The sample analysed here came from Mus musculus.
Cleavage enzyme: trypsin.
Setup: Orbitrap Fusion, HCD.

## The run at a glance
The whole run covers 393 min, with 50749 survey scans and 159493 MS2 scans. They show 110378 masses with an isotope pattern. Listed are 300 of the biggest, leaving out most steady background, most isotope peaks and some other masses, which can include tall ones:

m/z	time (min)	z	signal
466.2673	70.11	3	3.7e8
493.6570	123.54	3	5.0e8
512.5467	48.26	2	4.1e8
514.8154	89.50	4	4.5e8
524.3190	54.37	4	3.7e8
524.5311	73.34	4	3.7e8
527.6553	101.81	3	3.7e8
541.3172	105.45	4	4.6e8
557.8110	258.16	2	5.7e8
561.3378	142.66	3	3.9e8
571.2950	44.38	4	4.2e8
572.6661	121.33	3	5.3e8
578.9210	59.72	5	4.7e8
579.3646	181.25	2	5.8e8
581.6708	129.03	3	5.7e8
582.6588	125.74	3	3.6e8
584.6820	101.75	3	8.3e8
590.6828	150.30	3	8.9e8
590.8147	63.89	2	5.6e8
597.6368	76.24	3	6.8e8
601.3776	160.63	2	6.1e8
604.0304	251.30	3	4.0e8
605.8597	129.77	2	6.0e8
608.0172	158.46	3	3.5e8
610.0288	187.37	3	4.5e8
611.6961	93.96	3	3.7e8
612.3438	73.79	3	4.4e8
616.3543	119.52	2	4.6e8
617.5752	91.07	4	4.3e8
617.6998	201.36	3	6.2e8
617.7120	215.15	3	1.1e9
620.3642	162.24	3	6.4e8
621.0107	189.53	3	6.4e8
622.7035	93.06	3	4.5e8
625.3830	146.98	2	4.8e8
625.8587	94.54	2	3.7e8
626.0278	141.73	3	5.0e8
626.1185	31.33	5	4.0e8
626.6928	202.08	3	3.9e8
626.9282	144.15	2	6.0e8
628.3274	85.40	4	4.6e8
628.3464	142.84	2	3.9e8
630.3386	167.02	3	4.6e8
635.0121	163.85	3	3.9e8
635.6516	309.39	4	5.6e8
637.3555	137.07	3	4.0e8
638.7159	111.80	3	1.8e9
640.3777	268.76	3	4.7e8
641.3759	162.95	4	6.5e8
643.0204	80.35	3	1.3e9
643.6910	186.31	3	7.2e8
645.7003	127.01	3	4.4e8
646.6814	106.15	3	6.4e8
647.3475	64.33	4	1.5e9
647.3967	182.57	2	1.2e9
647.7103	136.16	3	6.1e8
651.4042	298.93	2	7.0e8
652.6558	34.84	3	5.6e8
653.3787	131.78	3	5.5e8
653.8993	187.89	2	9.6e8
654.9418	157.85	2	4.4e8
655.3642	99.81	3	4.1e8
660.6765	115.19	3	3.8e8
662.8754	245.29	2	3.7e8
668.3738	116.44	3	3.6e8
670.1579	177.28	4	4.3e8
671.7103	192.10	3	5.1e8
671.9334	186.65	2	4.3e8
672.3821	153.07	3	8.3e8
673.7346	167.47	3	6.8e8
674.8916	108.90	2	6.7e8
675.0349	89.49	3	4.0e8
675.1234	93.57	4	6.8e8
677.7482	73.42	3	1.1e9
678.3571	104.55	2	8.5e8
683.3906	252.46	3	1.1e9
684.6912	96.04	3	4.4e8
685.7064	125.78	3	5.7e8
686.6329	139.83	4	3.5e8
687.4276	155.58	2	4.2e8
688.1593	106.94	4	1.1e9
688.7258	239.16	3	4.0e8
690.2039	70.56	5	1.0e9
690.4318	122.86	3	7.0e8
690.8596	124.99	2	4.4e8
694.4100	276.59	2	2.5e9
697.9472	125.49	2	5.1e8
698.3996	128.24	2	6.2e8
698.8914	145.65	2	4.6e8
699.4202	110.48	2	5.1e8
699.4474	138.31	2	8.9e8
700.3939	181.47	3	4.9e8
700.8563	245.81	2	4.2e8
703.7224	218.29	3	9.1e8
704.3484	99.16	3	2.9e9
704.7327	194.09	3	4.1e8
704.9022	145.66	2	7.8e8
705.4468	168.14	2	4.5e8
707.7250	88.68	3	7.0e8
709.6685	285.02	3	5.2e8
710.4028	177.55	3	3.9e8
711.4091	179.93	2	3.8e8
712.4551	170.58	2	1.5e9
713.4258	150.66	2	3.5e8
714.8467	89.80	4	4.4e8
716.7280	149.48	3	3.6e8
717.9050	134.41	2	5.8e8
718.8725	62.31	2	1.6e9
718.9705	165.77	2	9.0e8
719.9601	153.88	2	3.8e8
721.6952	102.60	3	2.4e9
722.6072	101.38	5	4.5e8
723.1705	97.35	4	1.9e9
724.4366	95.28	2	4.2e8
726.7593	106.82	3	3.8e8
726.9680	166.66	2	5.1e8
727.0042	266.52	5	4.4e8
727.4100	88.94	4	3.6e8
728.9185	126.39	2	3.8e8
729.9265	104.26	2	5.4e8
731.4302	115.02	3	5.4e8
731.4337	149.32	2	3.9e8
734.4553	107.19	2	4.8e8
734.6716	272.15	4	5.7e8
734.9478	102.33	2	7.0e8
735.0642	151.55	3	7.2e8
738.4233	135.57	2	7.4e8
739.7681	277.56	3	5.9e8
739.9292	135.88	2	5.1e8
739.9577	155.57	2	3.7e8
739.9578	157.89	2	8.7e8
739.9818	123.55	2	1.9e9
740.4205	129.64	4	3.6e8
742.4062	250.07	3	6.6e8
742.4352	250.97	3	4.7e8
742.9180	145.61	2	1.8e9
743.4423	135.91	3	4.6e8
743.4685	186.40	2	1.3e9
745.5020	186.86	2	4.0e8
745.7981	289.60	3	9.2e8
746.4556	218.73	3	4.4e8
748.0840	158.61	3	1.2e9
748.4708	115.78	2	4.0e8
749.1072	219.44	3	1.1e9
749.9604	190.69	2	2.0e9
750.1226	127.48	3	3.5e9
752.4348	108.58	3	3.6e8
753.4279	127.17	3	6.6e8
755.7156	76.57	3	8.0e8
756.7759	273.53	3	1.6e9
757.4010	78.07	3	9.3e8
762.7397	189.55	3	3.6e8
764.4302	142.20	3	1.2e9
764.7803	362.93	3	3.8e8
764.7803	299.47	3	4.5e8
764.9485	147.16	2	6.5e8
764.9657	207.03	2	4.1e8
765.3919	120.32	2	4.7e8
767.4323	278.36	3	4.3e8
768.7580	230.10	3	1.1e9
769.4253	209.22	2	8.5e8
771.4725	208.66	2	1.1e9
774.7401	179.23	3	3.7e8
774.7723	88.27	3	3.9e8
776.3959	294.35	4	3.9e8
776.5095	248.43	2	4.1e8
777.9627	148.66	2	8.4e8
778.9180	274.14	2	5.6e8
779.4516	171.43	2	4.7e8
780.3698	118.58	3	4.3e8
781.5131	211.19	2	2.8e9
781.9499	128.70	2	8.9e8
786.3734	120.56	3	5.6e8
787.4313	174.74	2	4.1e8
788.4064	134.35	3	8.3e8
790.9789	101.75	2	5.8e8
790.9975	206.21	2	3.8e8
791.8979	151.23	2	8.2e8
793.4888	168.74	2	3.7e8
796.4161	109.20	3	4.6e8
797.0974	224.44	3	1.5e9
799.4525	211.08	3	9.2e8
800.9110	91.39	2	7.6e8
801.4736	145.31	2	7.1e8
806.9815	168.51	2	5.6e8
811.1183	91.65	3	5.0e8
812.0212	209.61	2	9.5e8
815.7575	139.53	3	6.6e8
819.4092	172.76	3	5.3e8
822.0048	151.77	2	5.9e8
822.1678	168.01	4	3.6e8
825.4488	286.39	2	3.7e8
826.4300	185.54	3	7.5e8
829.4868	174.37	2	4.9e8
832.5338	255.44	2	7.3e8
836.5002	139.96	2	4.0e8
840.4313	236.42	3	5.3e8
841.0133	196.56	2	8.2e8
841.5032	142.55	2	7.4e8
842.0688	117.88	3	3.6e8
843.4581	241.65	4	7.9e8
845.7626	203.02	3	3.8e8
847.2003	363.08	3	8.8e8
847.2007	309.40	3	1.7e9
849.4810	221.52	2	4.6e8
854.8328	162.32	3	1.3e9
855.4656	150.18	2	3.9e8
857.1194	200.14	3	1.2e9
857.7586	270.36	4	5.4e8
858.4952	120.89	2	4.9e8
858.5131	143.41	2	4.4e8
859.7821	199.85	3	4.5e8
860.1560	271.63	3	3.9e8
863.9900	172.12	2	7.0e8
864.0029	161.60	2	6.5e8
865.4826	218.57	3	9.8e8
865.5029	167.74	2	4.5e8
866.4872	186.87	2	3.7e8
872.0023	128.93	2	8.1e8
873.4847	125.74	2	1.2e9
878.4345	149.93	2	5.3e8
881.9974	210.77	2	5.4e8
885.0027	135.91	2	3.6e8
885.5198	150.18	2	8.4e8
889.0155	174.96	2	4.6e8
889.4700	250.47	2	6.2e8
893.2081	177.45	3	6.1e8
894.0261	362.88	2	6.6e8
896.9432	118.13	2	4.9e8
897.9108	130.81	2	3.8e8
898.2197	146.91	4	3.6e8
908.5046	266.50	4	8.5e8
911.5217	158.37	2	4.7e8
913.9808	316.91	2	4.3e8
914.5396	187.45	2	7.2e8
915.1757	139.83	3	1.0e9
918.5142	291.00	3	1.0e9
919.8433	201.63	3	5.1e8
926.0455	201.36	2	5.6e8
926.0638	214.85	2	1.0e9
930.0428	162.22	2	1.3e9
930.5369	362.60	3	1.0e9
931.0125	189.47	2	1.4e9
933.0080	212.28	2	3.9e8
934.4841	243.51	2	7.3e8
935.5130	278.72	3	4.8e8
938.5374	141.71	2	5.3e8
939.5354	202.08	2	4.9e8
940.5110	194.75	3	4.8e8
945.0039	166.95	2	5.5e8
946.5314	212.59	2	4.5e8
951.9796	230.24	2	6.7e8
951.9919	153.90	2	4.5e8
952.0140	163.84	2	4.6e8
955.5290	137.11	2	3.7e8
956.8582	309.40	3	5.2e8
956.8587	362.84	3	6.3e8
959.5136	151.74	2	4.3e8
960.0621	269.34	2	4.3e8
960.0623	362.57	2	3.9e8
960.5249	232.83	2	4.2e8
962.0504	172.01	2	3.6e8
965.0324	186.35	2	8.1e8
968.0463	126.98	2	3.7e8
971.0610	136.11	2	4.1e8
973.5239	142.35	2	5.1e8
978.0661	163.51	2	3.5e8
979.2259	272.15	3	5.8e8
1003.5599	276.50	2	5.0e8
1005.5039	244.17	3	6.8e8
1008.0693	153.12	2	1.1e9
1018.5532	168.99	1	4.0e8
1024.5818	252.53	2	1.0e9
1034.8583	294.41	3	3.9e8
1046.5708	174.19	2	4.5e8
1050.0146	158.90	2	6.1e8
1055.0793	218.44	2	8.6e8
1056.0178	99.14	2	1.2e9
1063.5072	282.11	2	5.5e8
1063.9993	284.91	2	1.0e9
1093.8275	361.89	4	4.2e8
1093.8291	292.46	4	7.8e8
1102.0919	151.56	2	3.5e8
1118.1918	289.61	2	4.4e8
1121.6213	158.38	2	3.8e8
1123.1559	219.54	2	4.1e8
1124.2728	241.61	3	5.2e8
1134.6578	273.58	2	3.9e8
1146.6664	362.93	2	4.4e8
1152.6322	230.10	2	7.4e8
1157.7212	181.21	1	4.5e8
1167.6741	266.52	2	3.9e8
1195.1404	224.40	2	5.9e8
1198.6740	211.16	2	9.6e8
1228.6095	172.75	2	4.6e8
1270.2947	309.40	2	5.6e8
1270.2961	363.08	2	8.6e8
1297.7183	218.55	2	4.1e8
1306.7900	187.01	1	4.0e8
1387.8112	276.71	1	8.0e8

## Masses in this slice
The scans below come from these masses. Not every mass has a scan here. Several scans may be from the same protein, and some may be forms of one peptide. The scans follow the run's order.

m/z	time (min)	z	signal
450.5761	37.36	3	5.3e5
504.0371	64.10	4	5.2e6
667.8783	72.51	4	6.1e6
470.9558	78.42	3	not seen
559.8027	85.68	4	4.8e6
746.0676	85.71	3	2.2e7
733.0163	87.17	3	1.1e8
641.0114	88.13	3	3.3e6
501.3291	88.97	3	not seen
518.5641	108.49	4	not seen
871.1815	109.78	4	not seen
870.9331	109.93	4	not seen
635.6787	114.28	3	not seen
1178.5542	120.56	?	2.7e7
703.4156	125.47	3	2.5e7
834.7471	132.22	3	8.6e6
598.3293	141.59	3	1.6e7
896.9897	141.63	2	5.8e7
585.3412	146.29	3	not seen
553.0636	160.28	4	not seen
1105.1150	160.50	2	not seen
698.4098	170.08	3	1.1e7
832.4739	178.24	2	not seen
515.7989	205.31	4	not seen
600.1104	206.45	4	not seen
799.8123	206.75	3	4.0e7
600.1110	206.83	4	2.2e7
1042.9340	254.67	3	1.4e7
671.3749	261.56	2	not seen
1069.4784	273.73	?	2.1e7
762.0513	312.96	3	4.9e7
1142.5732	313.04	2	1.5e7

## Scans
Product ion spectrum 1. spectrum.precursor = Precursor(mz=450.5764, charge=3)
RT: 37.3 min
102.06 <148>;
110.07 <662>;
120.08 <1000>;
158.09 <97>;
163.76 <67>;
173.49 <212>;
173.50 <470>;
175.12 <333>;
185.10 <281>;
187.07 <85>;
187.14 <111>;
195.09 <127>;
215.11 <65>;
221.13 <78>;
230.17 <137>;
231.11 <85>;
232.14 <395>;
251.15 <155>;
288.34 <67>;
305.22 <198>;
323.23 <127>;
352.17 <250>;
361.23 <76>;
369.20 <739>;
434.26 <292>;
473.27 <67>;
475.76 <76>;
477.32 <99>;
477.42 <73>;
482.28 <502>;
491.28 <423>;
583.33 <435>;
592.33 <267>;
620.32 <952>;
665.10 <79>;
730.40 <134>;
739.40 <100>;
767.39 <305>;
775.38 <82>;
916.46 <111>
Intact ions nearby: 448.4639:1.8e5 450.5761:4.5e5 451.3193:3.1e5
Peptide: [TMTpro]-EGEFTLHGR
Confidence: secure
From: Non-structural maintenance of chromosomes element 1 homolog (Nsmce1, Q9D720)
Peak identities:
y1	175.12
y2	232.14
y3	369.20
y3++	185.10
y4	482.28
y5	583.33
y6	730.40
y8	916.46
b1	434.26
b2	491.28
b3	620.32
b4	767.39
y1-NH3	158.09
y2-NH3	215.11
y3-NH3	352.17
b2-H2O	473.27
a3	592.33
a4	739.40
int. GE	187.07
int. HG	195.09
int. LH	251.15
imm. E	102.06
imm. H	110.07
imm. F	120.08
whole tag	305.22

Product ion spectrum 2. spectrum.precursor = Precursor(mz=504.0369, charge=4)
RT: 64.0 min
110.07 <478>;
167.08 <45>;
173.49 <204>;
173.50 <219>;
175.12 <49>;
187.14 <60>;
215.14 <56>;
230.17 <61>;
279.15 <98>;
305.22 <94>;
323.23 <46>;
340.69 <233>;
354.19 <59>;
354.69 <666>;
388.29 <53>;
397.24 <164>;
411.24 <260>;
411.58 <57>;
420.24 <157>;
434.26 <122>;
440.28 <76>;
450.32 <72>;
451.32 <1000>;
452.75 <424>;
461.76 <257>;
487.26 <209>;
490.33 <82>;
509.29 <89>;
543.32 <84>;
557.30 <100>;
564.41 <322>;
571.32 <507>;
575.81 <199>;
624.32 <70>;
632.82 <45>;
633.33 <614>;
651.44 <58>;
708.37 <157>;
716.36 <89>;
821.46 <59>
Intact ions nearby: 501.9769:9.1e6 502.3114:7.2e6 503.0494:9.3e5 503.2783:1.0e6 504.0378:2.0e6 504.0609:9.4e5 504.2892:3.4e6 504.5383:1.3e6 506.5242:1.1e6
Peptide: [TMTpro]-EHHITIDDPSLK[TMTpro]
Confidence: secure
From: Protein mono-ADP-ribosyltransferase PARP3 (Parp3, Q3ULW8)
Peak identities:
y1	451.32
y2	564.41
y3	651.44
b1	434.26
b2	571.32
b3	708.37
b3++	354.69
b4	821.46
b4++	411.24
b5++	461.76
b7++	575.81
b8++	633.33
b5-H2O++	452.75
b6-H2O++	509.29
b8-H2O++	624.32
b10-H2O++	716.36
a2	543.32
int. IT-CO	187.14
int. IT	215.14
imm. H	110.07
whole tag	305.22

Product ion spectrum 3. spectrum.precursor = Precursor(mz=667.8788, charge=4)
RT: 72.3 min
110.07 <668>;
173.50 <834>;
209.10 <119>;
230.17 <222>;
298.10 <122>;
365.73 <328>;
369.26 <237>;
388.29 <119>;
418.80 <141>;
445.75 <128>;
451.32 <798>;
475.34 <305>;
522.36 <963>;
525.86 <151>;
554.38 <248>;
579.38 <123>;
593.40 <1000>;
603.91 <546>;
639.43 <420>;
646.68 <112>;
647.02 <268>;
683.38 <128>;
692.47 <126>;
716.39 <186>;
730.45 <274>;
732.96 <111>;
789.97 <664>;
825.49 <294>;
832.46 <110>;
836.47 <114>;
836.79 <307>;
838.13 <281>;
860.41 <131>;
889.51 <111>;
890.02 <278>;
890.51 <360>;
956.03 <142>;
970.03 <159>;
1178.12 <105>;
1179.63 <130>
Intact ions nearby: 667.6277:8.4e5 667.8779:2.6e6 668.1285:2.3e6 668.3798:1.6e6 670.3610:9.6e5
Peptide: [TMTpro]-K[TMTpro]VLTGVAGEDAEC[Carbamidomethyl]HAAK[TMTpro]
Confidence: secure
From: Importin-7 (Ipo7, Q9EPL8)
Peak identities:
y1	451.32
y2	522.36
y3	593.40
y4	730.45
y4++	365.73
y5++	445.75
b1++	369.26
b2++	418.80
b3++	475.34
b4++	525.86
b5++	554.38
b6++	603.91
b7++	639.43
b10++	789.97
b11++	825.49
b12++	890.02
b13++	970.03
b15+++	716.39
int. HA	209.10
int. C[Carbamidomethyl]H	298.10
imm. H	110.07

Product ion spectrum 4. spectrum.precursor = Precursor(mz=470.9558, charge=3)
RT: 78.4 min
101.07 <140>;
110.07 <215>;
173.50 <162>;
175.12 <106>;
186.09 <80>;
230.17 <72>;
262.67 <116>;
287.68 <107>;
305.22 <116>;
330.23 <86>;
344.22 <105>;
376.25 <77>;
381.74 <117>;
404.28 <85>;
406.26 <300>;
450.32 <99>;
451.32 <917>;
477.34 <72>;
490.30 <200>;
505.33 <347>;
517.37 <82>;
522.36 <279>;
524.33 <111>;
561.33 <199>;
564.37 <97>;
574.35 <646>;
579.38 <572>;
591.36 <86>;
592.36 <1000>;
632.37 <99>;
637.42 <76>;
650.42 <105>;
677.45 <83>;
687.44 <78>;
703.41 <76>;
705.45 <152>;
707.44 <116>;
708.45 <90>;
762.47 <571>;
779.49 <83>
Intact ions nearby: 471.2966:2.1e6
Peptide: [TMTpro]-ANAAAALHVLR
Confidence: secure
From: Ras and Rab interactor 1 (Rin1, Q921Q7)
Peak identities:
y1	175.12
y4	524.33
y4++	262.67
y5	637.42
y6	708.45
y7	779.49
b1	376.25
b2	490.30
b3	561.33
b4	632.37
b5	703.41
y7-NH3	762.47
y7-NH3++	381.74
imm. H	110.07
whole tag	305.22
Likely interfering peptide: [TMTpro]-TVSLGAGAK[TMTpro], charge 3, m/z 471.30; its peaks: y1 451.32, b2 505.33, y2 522.36, y3 579.38, b3 592.36, y4 650.42, b4 705.45, y5 707.44

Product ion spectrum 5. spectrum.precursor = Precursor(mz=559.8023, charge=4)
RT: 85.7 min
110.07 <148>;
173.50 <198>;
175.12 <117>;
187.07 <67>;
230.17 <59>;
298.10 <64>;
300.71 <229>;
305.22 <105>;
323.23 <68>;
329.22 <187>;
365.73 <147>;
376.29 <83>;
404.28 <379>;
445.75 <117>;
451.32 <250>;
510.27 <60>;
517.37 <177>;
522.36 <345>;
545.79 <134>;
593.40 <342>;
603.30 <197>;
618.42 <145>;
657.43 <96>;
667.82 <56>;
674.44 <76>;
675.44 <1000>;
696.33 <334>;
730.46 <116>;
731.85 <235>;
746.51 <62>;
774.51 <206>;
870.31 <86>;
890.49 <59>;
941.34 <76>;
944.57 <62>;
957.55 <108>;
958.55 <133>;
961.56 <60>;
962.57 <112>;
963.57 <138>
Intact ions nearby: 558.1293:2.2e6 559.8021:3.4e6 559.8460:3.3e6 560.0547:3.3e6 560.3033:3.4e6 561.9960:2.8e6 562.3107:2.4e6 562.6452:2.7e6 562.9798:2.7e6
Against scan 3, this peptide measures about 432.31 Da lighter. Shared peaks include that scan's y1, y2, y3, y4, y4++ and y5++.
Peptide: [TMTpro]-VLTGVAGEDAEC[Carbamidomethyl]HAAK[TMTpro]
Confidence: secure
From: Importin-7 (Ipo7, Q9EPL8)
Peak identities:
y1	451.32
y2	522.36
y3	593.40
y4	730.46
y4++	365.73
y5	890.49
y5++	445.75
y6++	510.27
y7++	545.79
y8++	603.30
y9++	667.82
y10++	696.33
y11++	731.85
b1	404.28
b2	517.37
b3	618.42
b4	675.44
b5	774.51
b4-H2O	657.43
a1	376.29
a5	746.51
int. GE	187.07
int. C[Carbamidomethyl]H	298.10
imm. H	110.07
whole tag	305.22

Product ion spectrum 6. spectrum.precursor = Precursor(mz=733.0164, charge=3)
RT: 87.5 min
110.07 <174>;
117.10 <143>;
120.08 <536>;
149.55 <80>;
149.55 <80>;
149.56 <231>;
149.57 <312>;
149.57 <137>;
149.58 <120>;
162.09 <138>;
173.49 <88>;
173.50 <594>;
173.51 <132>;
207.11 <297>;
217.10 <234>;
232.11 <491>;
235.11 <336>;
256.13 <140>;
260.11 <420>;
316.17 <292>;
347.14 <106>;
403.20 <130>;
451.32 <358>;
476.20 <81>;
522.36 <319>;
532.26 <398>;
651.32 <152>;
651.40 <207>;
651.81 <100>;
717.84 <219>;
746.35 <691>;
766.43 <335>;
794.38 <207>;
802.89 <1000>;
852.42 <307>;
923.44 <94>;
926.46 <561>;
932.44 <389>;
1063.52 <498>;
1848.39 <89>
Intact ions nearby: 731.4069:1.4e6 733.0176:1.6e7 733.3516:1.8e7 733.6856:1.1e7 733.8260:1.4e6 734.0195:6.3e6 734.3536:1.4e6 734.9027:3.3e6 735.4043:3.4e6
Peptide: FSVC[Carbamidomethyl]VLGDQQHC[Carbamidomethyl]DEAK[TMTpro]
Confidence: secure
From: a variant or close relative of Large ribosomal subunit protein uL1 (Rpl10a, P53026)
Peak identities:
y1	451.32
y2	522.36
y3	651.40
y4	766.43
y5	926.46
y6	1063.52
y6++	532.26
y9++	717.84
y10++	746.35
y11++	802.89
y12++	852.42
y13++	932.44
b2	235.11
y8-H2O++	651.32
y8-NH3++	651.81
y11-NH3++	794.38
y13-H2O++	923.44
b2-H2O	217.10
b3-H2O	316.17
b4-H2O	476.20
a2	207.11
int. VC[Carbamidomethyl]-CO	232.11
int. VC[Carbamidomethyl]	260.11
int. SVC[Carbamidomethyl]	347.14
imm. H	110.07
imm. F	120.08

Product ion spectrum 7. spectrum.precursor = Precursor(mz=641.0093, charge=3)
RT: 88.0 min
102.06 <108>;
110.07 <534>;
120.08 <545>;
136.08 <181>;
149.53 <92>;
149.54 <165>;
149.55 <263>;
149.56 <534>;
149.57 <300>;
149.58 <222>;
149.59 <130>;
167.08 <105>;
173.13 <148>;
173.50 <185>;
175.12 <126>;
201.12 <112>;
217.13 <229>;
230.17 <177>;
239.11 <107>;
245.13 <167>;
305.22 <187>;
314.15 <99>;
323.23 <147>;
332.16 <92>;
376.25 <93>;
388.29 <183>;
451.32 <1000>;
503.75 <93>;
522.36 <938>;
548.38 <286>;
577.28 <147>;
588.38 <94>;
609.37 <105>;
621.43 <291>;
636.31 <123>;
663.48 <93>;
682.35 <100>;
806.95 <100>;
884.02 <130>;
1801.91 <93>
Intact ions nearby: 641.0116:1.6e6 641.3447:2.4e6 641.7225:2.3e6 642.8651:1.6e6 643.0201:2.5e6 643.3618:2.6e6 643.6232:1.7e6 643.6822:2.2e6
Peptide: FPSLLTHNENM[Oxidation]VAK[TMTpro]
Confidence: secure
From: Large ribosomal subunit protein uL1 (Rpl10a, P53026)
Peak identities:
y1	451.32
y2	522.36
y3	621.43
y9++	682.35
b2	245.13
b3	332.16
b10++	577.28
b3-H2O	314.15
a2	217.13
int. SL-CO	173.13
int. SL	201.12
int. TH	239.11
imm. E	102.06
imm. H	110.07
imm. F	120.08
whole tag	305.22

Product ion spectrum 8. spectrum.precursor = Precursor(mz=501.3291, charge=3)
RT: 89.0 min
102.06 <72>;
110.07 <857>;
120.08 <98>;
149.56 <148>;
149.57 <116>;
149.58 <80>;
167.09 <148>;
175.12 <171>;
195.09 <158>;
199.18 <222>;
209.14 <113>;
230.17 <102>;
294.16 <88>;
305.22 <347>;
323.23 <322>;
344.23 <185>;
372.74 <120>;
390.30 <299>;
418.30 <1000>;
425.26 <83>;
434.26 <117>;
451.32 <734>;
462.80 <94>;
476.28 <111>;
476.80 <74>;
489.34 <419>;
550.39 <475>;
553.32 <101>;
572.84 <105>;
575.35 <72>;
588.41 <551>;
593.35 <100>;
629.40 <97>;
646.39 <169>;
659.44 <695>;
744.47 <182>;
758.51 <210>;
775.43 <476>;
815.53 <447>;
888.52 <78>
Peptide: [TMTpro]-LAVAVGHVK[TMTpro]
Confidence: secure
From: Large ribosomal subunit protein uL1 (Rpl10a, P53026)
Peak identities:
y1	451.32
y2	550.39
y3++	344.23
y4	744.47
y4++	372.74
b1	418.30
b2	489.34
b3	588.41
b4	659.44
b5	758.51
b6	815.53
b7++	476.80
a1	390.30
int. GH-CO	167.09
int. GH	195.09
int. VGH	294.16
imm. H	110.07
whole tag	305.22

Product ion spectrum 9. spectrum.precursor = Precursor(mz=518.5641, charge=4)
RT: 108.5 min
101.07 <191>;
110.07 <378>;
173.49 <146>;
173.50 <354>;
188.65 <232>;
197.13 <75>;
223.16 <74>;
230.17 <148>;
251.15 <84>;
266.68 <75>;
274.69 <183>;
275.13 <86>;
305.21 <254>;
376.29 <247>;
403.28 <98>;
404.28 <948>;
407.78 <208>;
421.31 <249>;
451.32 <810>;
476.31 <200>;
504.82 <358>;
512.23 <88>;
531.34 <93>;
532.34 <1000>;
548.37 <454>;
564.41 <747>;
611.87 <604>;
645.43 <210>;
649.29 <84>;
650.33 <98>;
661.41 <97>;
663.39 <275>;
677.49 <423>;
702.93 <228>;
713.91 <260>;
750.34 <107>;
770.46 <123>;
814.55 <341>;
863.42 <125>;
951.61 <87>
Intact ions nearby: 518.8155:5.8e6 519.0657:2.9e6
Peptide: [TMTpro]-VQLTTC[Carbamidomethyl]IHHIIK[TMTpro]
Confidence: secure
From: Importin-7 (Ipo7, Q9EPL8)
Peak identities:
y1	451.32
y2	564.41
y3	677.49
y4	814.55
y4++	407.78
y5	951.61
y5++	476.31
y8++	663.39
y9++	713.91
y10++	770.46
b1	404.28
b2	532.34
b3	645.43
a1	376.29
int. IH-CO	223.16
int. IH	251.15
int. HH	275.13
int. TC[Carbamidomethyl]IH	512.23
imm. Q	101.07
imm. H	110.07
whole tag	305.21

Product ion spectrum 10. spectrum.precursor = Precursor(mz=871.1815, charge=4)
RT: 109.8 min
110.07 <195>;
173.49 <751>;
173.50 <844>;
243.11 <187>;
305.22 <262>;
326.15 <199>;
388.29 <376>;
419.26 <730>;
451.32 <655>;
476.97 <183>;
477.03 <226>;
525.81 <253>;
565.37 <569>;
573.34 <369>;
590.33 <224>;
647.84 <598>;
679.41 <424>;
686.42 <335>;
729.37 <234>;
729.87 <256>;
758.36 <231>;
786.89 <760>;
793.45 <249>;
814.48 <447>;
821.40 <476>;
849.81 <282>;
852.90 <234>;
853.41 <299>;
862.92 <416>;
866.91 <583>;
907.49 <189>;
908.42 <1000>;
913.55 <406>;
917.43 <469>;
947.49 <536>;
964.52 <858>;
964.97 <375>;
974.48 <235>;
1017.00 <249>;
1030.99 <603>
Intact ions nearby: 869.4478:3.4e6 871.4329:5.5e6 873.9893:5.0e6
Peptide: [TMTpro]-NPGIQVHEDYDC[Carbamidomethyl]TLNQTNIGNNNNK[TMTpro] via the M+1 peak
Confidence: probable
Other possibilities: [TMTpro]-NPGIQVHEDYDC[Carbamidomethyl]TLNQTN[Deamidated]IGNNNNK[TMTpro] [outside chance]
From: Protein mono-ADP-ribosyltransferase PARP3 (Parp3, Q3ULW8)
Peak identities (best match):
y1	451.32
y2	565.37
y3	679.41
y4	793.45
y5	907.49
y6	964.52
b1	419.26
b3	573.34
b4	686.42
b5	814.48
b6	913.55
b7++	525.81
b8++	590.33
b9++	647.84
b10++	729.37
b11++	786.89
b12++	866.91
b13++	917.43
b15++	1030.99
y6-NH3	947.49
b13-H2O++	908.42
b14-H2O++	964.97
int. NQ	243.11
imm. H	110.07
whole tag	305.22
b10++ iso1	729.87

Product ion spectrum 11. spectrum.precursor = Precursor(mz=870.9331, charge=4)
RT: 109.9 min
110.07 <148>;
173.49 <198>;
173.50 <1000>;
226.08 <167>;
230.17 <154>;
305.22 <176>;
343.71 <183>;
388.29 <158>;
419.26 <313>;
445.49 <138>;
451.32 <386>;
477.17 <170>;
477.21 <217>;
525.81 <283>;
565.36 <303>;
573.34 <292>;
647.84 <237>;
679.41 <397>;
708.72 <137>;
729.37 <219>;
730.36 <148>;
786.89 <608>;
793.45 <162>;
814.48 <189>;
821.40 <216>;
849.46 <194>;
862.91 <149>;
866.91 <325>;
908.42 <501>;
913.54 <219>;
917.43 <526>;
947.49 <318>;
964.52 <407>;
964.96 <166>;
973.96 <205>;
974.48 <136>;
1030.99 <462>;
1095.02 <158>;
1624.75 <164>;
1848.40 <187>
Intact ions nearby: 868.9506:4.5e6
Peptide: [TMTpro]-NPGIQVHEDYDC[Carbamidomethyl]TLNQTNIGNNNNK[TMTpro]
Confidence: secure
From: Protein mono-ADP-ribosyltransferase PARP3 (Parp3, Q3ULW8)
Peak identities:
y1	451.32
y2	565.36
y3	679.41
y4	793.45
y6	964.52
b1	419.26
b3	573.34
b5	814.48
b6	913.54
b7++	525.81
b9++	647.84
b10++	729.37
b11++	786.89
b12++	866.91
b13++	917.43
b15++	1030.99
b16++	1095.02
y6-NH3	947.49
b13-H2O++	908.42
b14-H2O++	964.96
imm. H	110.07
whole tag	305.22

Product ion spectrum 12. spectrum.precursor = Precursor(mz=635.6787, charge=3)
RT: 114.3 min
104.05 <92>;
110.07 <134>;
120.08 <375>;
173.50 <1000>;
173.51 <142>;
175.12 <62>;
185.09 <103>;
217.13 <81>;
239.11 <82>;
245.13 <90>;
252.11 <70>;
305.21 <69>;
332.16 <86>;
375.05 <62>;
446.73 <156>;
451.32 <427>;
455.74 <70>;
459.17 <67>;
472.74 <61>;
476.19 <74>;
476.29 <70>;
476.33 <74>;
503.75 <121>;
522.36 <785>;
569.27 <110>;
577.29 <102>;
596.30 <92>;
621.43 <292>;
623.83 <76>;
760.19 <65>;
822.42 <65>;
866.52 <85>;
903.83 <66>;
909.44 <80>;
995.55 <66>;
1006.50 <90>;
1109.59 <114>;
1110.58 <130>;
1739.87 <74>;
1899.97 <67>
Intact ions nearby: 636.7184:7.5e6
Compared with scan 7, the neutral mass is about 15.99 Da lighter. Shared peaks include scan 7's b2, b3, b10++, y1, y2 and y3.
Peptide: FPSLLTHNENMVAK[TMTpro]
Confidence: secure
From: Large ribosomal subunit protein uL1 (Rpl10a, P53026)
Peak identities:
y1	451.32
y2	522.36
y3	621.43
y5	866.52
y6	995.55
y8++	623.83
b2	245.13
b3	332.16
b8++	455.74
b10++	577.29
a2	217.13
int. PS	185.09
int. TH	239.11
int. HN	252.11
imm. M	104.05
imm. H	110.07
imm. F	120.08
whole tag	305.21

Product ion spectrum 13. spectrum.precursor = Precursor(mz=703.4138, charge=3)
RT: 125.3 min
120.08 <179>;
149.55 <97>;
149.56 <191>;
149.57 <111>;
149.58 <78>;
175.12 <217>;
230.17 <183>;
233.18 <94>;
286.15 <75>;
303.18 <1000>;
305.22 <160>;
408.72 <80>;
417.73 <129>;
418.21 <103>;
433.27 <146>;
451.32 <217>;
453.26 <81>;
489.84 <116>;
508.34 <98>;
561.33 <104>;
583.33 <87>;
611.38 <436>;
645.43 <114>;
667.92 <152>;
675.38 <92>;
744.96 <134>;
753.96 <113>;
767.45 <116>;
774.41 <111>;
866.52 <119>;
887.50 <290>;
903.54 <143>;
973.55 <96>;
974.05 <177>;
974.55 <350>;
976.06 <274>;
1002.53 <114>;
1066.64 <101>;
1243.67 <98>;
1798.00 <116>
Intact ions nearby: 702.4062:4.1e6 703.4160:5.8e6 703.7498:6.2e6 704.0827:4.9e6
Peptide: [TMTpro]-K[TMTpro]QLQDIATLADQR
Confidence: secure
From: Importin-7 (Ipo7, Q9EPL8)
Peak identities:
y1	175.12
y2	303.18
y3	418.21
y7	774.41
y8	887.50
y9	1002.53
y11	1243.67
b3++	489.84
b5++	611.38
b6++	667.92
b8++	753.96
b11++	903.54
y2-NH3	286.15
b8-H2O++	744.96
whole tag	305.22

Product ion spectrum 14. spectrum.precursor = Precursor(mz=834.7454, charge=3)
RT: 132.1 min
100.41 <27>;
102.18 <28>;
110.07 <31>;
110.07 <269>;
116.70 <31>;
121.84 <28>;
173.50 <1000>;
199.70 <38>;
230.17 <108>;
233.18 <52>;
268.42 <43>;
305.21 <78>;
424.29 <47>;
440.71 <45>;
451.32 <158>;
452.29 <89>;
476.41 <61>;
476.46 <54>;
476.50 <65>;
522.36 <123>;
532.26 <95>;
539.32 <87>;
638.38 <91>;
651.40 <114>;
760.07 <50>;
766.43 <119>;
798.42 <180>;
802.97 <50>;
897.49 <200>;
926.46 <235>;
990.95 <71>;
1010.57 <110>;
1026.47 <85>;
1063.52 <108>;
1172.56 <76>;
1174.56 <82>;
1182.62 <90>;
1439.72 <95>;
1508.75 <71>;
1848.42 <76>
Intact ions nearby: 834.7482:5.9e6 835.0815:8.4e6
Against scan 6, the neutral mass is about 305.19 Da heavier. The peaks in common include scan 6's y1, y2, y3, y4, y5, y6 and y6++.
Peptide: [TMTpro]-FSVC[Carbamidomethyl]VLGDQQ[Deamidated]HC[Carbamidomethyl]DEAK[TMTpro]
Confidence: uncertain
Other possibilities: [TMTpro]-FSVC[Carbamidomethyl]VLGDQ[Deamidated]QHC[Carbamidomethyl]DEAK[TMTpro] [uncertain]
From: a variant or close relative of Large ribosomal subunit protein uL1 (Rpl10a, P53026)
Peak identities (best match):
y1	451.32
y2	522.36
y3	651.40
y4	766.43
y5	926.46
y6	1063.52
y6++	532.26
b1	452.29
b2	539.32
b3	638.38
b4	798.42
b5	897.49
b6	1010.57
b8	1182.62
b10	1439.72
b14++	990.95
b15++	1026.47
y7-H2O	1174.56
a1	424.29
imm. H	110.07
whole tag	305.21

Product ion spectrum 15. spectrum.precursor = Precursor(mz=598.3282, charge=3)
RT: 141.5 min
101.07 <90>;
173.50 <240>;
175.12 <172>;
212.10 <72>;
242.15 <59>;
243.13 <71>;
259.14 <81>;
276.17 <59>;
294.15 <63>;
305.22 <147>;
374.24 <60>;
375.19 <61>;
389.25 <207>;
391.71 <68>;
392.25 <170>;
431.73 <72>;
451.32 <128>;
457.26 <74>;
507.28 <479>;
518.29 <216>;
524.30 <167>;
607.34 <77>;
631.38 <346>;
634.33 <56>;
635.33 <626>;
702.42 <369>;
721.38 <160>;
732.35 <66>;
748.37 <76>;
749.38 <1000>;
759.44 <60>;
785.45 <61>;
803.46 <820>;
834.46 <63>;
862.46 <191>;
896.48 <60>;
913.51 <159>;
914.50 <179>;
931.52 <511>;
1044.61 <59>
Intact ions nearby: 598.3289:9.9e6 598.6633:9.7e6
Peptide: [TMTpro]-SDQNLQTALELTR
Confidence: secure
From: Importin-7 (Ipo7, Q9EPL8)
Peak identities:
y1	175.12
y2	276.17
y3	389.25
y4	518.29
y5	631.38
y6	702.42
y7	803.46
y8	931.52
y9	1044.61
b1	392.25
b2	507.28
b3	635.33
b4	749.38
b5	862.46
y2-NH3	259.14
y7-H2O	785.45
y8-H2O	913.51
y8-NH3	914.50
y8-H2O++	457.26
b4-NH3	732.35
a3	607.34
a4	721.38
a5	834.46
int. LQ	242.15
int. LE	243.13
imm. Q	101.07
whole tag	305.22

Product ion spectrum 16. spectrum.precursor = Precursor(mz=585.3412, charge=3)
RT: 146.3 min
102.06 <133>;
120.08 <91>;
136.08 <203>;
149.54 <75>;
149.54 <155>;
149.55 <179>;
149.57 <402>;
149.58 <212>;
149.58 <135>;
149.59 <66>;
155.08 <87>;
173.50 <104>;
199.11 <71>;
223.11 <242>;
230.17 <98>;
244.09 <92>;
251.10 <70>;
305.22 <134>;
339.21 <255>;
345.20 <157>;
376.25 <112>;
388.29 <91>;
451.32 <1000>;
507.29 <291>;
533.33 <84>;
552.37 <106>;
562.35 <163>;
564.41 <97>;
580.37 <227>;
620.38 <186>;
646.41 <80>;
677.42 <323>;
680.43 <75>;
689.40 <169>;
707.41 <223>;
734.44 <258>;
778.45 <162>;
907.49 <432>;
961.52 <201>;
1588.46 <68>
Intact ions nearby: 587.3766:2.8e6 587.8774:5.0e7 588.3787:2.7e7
Peptide: [TMTpro]-AMLSAELGPEK[TMTpro]
Confidence: secure
From: Ras and Rab interactor 1 (Rin1, Q921Q7)
Peak identities:
y1	451.32
y2	580.37
y3	677.42
y3++	339.21
y4	734.44
b1	376.25
b2	507.29
b3	620.38
b4	707.41
b5	778.45
b6	907.49
y2-H2O	562.35
b4-H2O	689.40
int. GP	155.08
imm. E	102.06
whole tag	305.22

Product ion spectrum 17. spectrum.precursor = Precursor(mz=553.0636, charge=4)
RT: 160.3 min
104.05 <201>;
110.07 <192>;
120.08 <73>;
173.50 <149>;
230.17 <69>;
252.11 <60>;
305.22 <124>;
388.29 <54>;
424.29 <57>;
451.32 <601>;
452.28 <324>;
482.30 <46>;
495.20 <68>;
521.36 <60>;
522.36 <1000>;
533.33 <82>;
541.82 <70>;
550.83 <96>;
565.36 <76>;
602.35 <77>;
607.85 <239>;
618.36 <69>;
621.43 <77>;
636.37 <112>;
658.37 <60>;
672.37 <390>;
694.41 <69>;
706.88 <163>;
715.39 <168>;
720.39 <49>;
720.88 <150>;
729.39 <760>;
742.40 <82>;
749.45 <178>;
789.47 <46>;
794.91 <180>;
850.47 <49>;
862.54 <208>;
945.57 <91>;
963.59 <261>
Relative to scan 12, the neutral mass is about 304.21 Da heavier. The peaks in common include scan 12's y1, y2 and y3. Shifted by that mass, divided by the ion's charge: scan 12's b3 to 636.37, b8++ to 607.85, b10++ to 729.39.
Peptide: [TMTpro]-FPSLLTHNENMVAK[TMTpro]
Confidence: secure
From: Large ribosomal subunit protein uL1 (Rpl10a, P53026)
Peak identities:
y1	451.32
y2	522.36
y3	621.43
b1	452.28
b3	636.37
b4	749.45
b5	862.54
b6	963.59
b7++	550.83
b8++	607.85
b9++	672.37
b10++	729.39
b11++	794.91
b3-H2O	618.36
b6-H2O	945.57
b7-H2O++	541.82
b10-H2O++	720.39
b10-NH3++	720.88
a1	424.29
int. HN	252.11
int. HNEN	495.20
imm. M	104.05
imm. H	110.07
imm. F	120.08
whole tag	305.22

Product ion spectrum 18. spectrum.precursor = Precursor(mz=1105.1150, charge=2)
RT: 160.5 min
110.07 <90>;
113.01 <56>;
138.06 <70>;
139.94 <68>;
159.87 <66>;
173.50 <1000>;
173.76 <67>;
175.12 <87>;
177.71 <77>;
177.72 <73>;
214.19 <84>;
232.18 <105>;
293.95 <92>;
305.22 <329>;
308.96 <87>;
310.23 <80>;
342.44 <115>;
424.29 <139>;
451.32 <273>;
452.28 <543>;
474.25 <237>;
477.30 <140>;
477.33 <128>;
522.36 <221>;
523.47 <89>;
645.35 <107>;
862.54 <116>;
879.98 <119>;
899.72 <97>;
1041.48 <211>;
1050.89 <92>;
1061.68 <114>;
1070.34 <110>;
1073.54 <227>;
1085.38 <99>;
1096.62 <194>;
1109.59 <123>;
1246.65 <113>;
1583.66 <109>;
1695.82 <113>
Same neutral mass as scan 17, in a different charge state and at about the same time. Shared peaks include scan 17's b1, b5, y1 and y2.
Peptide: [TMTpro]-FPSLLTHNENMVAK[TMTpro]
Confidence: probable
From: Large ribosomal subunit protein uL1 (Rpl10a, P53026)
Peak identities:
y1	451.32
y2	522.36
y7	1109.59
y8	1246.65
b1	452.28
b5	862.54
a1	424.29
precursor-NH3++	1096.62
imm. H	110.07
whole tag	305.22

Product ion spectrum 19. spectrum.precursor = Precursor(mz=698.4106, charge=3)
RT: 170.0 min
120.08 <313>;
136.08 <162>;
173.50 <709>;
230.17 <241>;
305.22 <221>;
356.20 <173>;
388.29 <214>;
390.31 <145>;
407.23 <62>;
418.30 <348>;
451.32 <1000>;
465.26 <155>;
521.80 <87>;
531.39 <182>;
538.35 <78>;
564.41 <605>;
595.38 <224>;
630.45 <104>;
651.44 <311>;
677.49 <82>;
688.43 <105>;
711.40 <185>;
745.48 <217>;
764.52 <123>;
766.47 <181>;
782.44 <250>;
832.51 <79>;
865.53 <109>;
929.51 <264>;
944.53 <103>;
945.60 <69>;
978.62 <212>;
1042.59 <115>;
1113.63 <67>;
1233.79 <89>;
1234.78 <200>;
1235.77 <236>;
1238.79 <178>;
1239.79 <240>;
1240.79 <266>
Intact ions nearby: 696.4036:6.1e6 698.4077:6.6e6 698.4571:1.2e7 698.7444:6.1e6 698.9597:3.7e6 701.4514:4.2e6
Peptide: K[TMTpro]YDAFLASESLIK[TMTpro]
Confidence: favoured
Other possibilities: [TMTpro]-KYDAFLASESLIK[TMTpro] [outside chance]
From: Large ribosomal subunit protein uL1 (Rpl10a, P53026)
Peak identities (best match):
y1	451.32
y2	564.41
y3	677.49
y4	764.52
b3	711.40
b3++	356.20
b4	782.44
b5	929.51
b5++	465.26
b6	1042.59
b6++	521.80
b7	1113.63
imm. F	120.08
imm. Y	136.08
whole tag	305.22

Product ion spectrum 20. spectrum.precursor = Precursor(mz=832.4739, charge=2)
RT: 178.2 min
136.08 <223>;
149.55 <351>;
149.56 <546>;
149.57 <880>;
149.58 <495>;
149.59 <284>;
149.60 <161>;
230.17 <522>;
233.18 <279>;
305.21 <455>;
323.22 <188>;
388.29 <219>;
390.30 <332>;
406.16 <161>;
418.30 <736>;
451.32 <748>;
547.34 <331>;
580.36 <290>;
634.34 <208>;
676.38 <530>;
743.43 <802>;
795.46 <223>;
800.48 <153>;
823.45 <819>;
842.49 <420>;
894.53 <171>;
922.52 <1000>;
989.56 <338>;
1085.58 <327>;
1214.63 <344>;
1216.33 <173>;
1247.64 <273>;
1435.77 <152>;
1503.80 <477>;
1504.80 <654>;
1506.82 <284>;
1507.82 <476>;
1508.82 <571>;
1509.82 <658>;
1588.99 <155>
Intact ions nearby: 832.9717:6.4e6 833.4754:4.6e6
Peptide: [TMTpro]-LEQFM[Oxidation]MIK[TMTpro]
Confidence: uncertain
Other possibilities: [TMTpro]-LEQFMM[Oxidation]IK[TMTpro] [uncertain]
From: Predicted gene 28269 (Gm28269, A0A087WSG3), if the peptide is right
Peak identities (best match):
y1	451.32
y5	989.56
b1	418.30
b2	547.34
a1	390.30
precursor-CH4SO++	800.48
whole tag	305.21
Likely interfering peptide: [TMTpro]-IEEFVYEK[TMTpro], charge 2, m/z 832.98; its peaks: y2 580.36, b3 676.38, y3 743.43, b4 823.45, y4 842.49, b5 922.52, b6 1085.58, b7 1214.63

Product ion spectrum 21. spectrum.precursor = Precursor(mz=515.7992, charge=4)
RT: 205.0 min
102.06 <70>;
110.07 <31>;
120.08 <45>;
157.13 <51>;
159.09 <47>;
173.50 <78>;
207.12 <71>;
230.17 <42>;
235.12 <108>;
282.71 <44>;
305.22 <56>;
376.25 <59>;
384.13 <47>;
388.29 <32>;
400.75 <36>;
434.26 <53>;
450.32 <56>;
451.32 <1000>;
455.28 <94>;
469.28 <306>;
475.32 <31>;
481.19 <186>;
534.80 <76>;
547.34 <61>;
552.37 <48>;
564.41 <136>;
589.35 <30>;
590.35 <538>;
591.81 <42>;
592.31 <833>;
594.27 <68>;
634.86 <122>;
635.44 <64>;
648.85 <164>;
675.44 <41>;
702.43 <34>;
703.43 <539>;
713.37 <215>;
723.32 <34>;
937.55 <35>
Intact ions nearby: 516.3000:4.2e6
Peptide: [TMTpro]-AVDIPHMDIEALK[TMTpro]
Confidence: secure
From: Large ribosomal subunit protein uL1 (Rpl10a, P53026)
Peak identities:
y1	451.32
y2	564.41
y2++	282.71
y3	635.44
b1	376.25
b2	475.32
b3	590.35
b4	703.43
b6	937.55
b6++	469.28
b7++	534.80
b8++	592.31
b9++	648.85
b10++	713.37
a4	675.44
int. PH-CO	207.12
int. PH	235.12
int. HMD	384.13
int. PHMD	481.19
int. PHMDI	594.27
int. PHMDIE	723.32
imm. E	102.06
imm. H	110.07
whole tag	305.22

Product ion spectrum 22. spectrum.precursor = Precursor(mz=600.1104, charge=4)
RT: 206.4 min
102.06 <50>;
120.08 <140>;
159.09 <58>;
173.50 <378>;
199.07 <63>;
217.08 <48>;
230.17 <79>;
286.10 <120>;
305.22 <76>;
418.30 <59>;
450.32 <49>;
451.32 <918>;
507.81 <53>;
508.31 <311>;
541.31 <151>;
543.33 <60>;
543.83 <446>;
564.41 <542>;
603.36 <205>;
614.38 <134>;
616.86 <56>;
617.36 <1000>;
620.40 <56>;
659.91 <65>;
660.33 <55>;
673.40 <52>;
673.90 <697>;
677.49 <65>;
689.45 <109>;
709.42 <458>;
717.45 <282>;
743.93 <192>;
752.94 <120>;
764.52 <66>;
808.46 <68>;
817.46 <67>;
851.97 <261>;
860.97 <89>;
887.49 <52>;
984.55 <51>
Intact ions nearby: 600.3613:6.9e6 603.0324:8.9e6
Peptide: [TMTpro]-K[TMTpro]YDAFLASESLIK[TMTpro]
Confidence: secure
From: Large ribosomal subunit protein uL1 (Rpl10a, P53026)
Peak identities:
y1	451.32
y2	564.41
y3	677.49
y4	764.52
b3++	508.31
b4++	543.83
b5++	617.36
b6++	673.90
b7++	709.42
b8++	752.94
b9++	817.46
b10++	860.97
b8-H2O++	743.93
b9-H2O++	808.46
b10-H2O++	851.97
int. SE-H2O	199.07
int. SE	217.08
imm. E	102.06
imm. F	120.08
whole tag	305.22

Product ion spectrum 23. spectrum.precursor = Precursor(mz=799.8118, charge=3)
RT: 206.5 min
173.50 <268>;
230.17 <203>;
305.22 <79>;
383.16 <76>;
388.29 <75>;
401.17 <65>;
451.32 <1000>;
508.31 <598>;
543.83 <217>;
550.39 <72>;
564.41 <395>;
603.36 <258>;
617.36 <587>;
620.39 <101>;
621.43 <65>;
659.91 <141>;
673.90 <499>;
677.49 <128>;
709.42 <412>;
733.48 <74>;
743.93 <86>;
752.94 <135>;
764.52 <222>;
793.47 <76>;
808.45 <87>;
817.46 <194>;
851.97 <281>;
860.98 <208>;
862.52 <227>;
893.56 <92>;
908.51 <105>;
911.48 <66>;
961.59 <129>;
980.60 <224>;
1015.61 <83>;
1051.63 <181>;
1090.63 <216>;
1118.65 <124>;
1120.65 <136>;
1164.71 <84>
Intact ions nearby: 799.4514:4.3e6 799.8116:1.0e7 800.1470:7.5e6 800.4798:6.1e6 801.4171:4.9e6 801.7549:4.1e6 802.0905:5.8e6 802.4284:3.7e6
The same neutral mass as scan 22, at another charge and at about the same time. The peaks in common include scan 22's b7++, b8++, b9++, b10++, y1, y2, y3 and y4.
Peptide: [TMTpro]-K[TMTpro]YDAFLASESLIK[TMTpro]
Confidence: secure
From: Large ribosomal subunit protein uL1 (Rpl10a, P53026)
Peak identities:
y1	451.32
y2	564.41
y3	677.49
y4	764.52
y5	893.56
y6	980.60
y7	1051.63
y8	1164.71
b3	1015.61
b3++	508.31
b4++	543.83
b5++	617.36
b6++	673.90
b7++	709.42
b8++	752.94
b9++	817.46
b10++	860.98
b8-H2O++	743.93
b9-H2O++	808.45
b10-H2O++	851.97
b11-H2O++	908.51
whole tag	305.22

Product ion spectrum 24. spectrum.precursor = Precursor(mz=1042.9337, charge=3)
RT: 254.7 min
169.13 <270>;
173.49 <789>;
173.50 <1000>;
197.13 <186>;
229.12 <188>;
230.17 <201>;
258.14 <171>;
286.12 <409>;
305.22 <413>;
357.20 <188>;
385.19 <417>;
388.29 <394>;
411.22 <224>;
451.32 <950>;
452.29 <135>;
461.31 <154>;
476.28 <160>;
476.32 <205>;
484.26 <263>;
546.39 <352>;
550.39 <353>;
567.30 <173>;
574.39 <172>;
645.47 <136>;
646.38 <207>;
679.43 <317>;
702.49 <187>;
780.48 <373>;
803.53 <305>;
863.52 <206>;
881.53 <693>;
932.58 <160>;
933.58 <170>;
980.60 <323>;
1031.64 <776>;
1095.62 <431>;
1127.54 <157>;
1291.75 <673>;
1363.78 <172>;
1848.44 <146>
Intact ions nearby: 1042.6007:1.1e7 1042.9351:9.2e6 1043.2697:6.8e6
Peptide: unassigned

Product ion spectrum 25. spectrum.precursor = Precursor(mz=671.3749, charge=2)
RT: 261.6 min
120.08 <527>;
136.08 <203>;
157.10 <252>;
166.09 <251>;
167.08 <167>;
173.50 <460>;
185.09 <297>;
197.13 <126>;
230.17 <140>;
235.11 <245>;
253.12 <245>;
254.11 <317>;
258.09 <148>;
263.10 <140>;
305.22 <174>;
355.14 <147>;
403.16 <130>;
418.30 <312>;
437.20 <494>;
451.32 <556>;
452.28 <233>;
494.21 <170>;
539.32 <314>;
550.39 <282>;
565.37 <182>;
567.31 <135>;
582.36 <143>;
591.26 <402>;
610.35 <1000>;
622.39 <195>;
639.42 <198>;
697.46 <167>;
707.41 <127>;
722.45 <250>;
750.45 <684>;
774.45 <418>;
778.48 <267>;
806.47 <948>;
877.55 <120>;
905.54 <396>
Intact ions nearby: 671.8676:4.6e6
Peptide: [TMTpro]-FSAPVVPSSF
Confidence: secure
From: Importin-7 (Ipo7, Q9EPL8)
Peak identities:
y1	166.09
y2	253.12
y4	437.20
b1	452.28
b2	539.32
b3	610.35
b4	707.41
b5	806.47
b6	905.54
y2-H2O	235.11
a3	582.36
a5	778.48
a6	877.55
int. PS-CO	157.10
int. PS-H2O	167.08
int. PS	185.09
int. PV	197.13
int. PVVPSS	567.31
imm. F	120.08
whole tag	305.22

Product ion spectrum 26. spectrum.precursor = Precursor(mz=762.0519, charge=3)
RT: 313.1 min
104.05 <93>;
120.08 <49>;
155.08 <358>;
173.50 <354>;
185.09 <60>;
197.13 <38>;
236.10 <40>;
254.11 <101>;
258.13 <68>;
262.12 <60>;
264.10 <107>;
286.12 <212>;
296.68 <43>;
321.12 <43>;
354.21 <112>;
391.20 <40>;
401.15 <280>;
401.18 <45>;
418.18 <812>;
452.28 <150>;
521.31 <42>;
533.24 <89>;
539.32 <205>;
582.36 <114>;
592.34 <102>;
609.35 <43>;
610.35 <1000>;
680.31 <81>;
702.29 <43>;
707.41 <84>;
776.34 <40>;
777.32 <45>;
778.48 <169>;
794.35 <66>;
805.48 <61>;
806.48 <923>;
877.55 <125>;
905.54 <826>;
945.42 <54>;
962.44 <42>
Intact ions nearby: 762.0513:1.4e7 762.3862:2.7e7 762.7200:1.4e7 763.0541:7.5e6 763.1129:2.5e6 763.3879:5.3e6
Against scan 25, the neutral mass is about 942.40 Da heavier. Recurring here: scan 25's b1, b2, b3, b4, b5 and b6.
Peptide: [TMTpro]-FSAPVVPSSFNFGGPAPGMN
Confidence: probable
From: Importin-7 (Ipo7, Q9EPL8)
Peak identities:
y2	264.10
y3	321.12
y4	418.18
b1	452.28
b2	539.32
b3	610.35
b4	707.41
b5	806.48
b6	905.54
y4-NH3	401.15
b2-H2O	521.31
b3-H2O	592.34
a3	582.36
a5	778.48
a6	877.55
int. GP	155.08
int. PS	185.09
int. PV	197.13
int. FN	262.12
int. PGM	286.12
int. PSSFN	533.24
int. PSSFNF	680.31
imm. M	104.05
imm. F	120.08

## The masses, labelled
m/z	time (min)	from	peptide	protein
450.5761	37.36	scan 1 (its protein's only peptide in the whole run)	[TMTpro]-EGEFTLHGR	Nsmce1 (rests on one peptide)
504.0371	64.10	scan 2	[TMTpro]-EHHITIDDPSLK[TMTpro]	Parp3
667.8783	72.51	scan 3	[TMTpro]-K[TMTpro]VLTGVAGEDAEC[Carbamidomethyl]HAAK[TMTpro]	Ipo7
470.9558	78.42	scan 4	[TMTpro]-ANAAAALHVLR	Rin1
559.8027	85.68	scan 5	[TMTpro]-VLTGVAGEDAEC[Carbamidomethyl]HAAK[TMTpro]	Ipo7
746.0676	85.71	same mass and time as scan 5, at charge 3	[TMTpro]-VLTGVAGEDAEC[Carbamidomethyl]HAAK[TMTpro]	Ipo7
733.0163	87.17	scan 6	FSVC[Carbamidomethyl]VLGDQQHC[Carbamidomethyl]DEAK[TMTpro]	a variant or close relative of Rpl10a
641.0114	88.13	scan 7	FPSLLTHNENM[Oxidation]VAK[TMTpro]	Rpl10a
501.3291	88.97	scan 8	[TMTpro]-LAVAVGHVK[TMTpro]	Rpl10a
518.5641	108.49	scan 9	[TMTpro]-VQLTTC[Carbamidomethyl]IHHIIK[TMTpro]	Ipo7
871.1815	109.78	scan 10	[TMTpro]-NPGIQVHEDYDC[Carbamidomethyl]TLNQTNIGNNNNK[TMTpro] via the M+1 peak	Parp3
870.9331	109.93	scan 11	[TMTpro]-NPGIQVHEDYDC[Carbamidomethyl]TLNQTNIGNNNNK[TMTpro]	Parp3
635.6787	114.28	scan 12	FPSLLTHNENMVAK[TMTpro]	Rpl10a
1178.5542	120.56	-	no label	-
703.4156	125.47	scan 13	[TMTpro]-K[TMTpro]QLQDIATLADQR	Ipo7
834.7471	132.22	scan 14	[TMTpro]-FSVC[Carbamidomethyl]VLGDQQ[Deamidated]HC[Carbamidomethyl]DEAK[TMTpro] (site uncertain)	a variant or close relative of Rpl10a
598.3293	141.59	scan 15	[TMTpro]-SDQNLQTALELTR	Ipo7
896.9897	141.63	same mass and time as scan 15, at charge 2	[TMTpro]-SDQNLQTALELTR	Ipo7
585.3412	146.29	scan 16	[TMTpro]-AMLSAELGPEK[TMTpro]	Rin1
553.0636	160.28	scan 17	[TMTpro]-FPSLLTHNENMVAK[TMTpro]	Rpl10a
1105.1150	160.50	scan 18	[TMTpro]-FPSLLTHNENMVAK[TMTpro]	Rpl10a
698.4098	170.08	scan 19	K[TMTpro]YDAFLASESLIK[TMTpro] (site uncertain)	Rpl10a
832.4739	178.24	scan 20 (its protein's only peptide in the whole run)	[TMTpro]-LEQFM[Oxidation]MIK[TMTpro] (only a guess)	Predicted gene 28269 (A0A087WSG3), if the peptide is right (rests on one peptide)
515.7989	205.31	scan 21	[TMTpro]-AVDIPHMDIEALK[TMTpro]	Rpl10a
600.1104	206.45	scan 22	[TMTpro]-K[TMTpro]YDAFLASESLIK[TMTpro]	Rpl10a
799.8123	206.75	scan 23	[TMTpro]-K[TMTpro]YDAFLASESLIK[TMTpro]	Rpl10a
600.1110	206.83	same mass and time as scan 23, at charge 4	[TMTpro]-K[TMTpro]YDAFLASESLIK[TMTpro]	Rpl10a
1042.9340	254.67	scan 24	no label	-
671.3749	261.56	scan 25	[TMTpro]-FSAPVVPSSF	Ipo7
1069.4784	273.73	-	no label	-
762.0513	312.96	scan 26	[TMTpro]-FSAPVVPSSFNFGGPAPGMN	Ipo7
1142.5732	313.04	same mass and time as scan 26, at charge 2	[TMTpro]-FSAPVVPSSFNFGGPAPGMN	Ipo7

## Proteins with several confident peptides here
- Scans 2, 10 and 11: 2 peptides of Protein mono-ADP-ribosyltransferase PARP3 (Parp3, Q3ULW8). These scans cover residues 55-79 and 449-460 of its 533 residues.
- Scans 3, 5, 9, 13, 15, 25 and 26: 7 peptides of Importin-7 (Ipo7, Q9EPL8). These scans cover residues 108-119, 490-502, 724-740, 990-1002 and 1019-1038 of its 1038 residues.
- Scans 4 and 16: 2 peptides of Ras and Rab interactor 1 (Rin1, Q921Q7). These scans cover residues 73-83 and 400-410 of its 763 residues.
- Scans 6, 7, 8, 12, 14, 17, 18, 19, 21, 22 and 23: 5 peptides of Large ribosomal subunit protein uL1 (Rpl10a, P53026) or of its close relatives.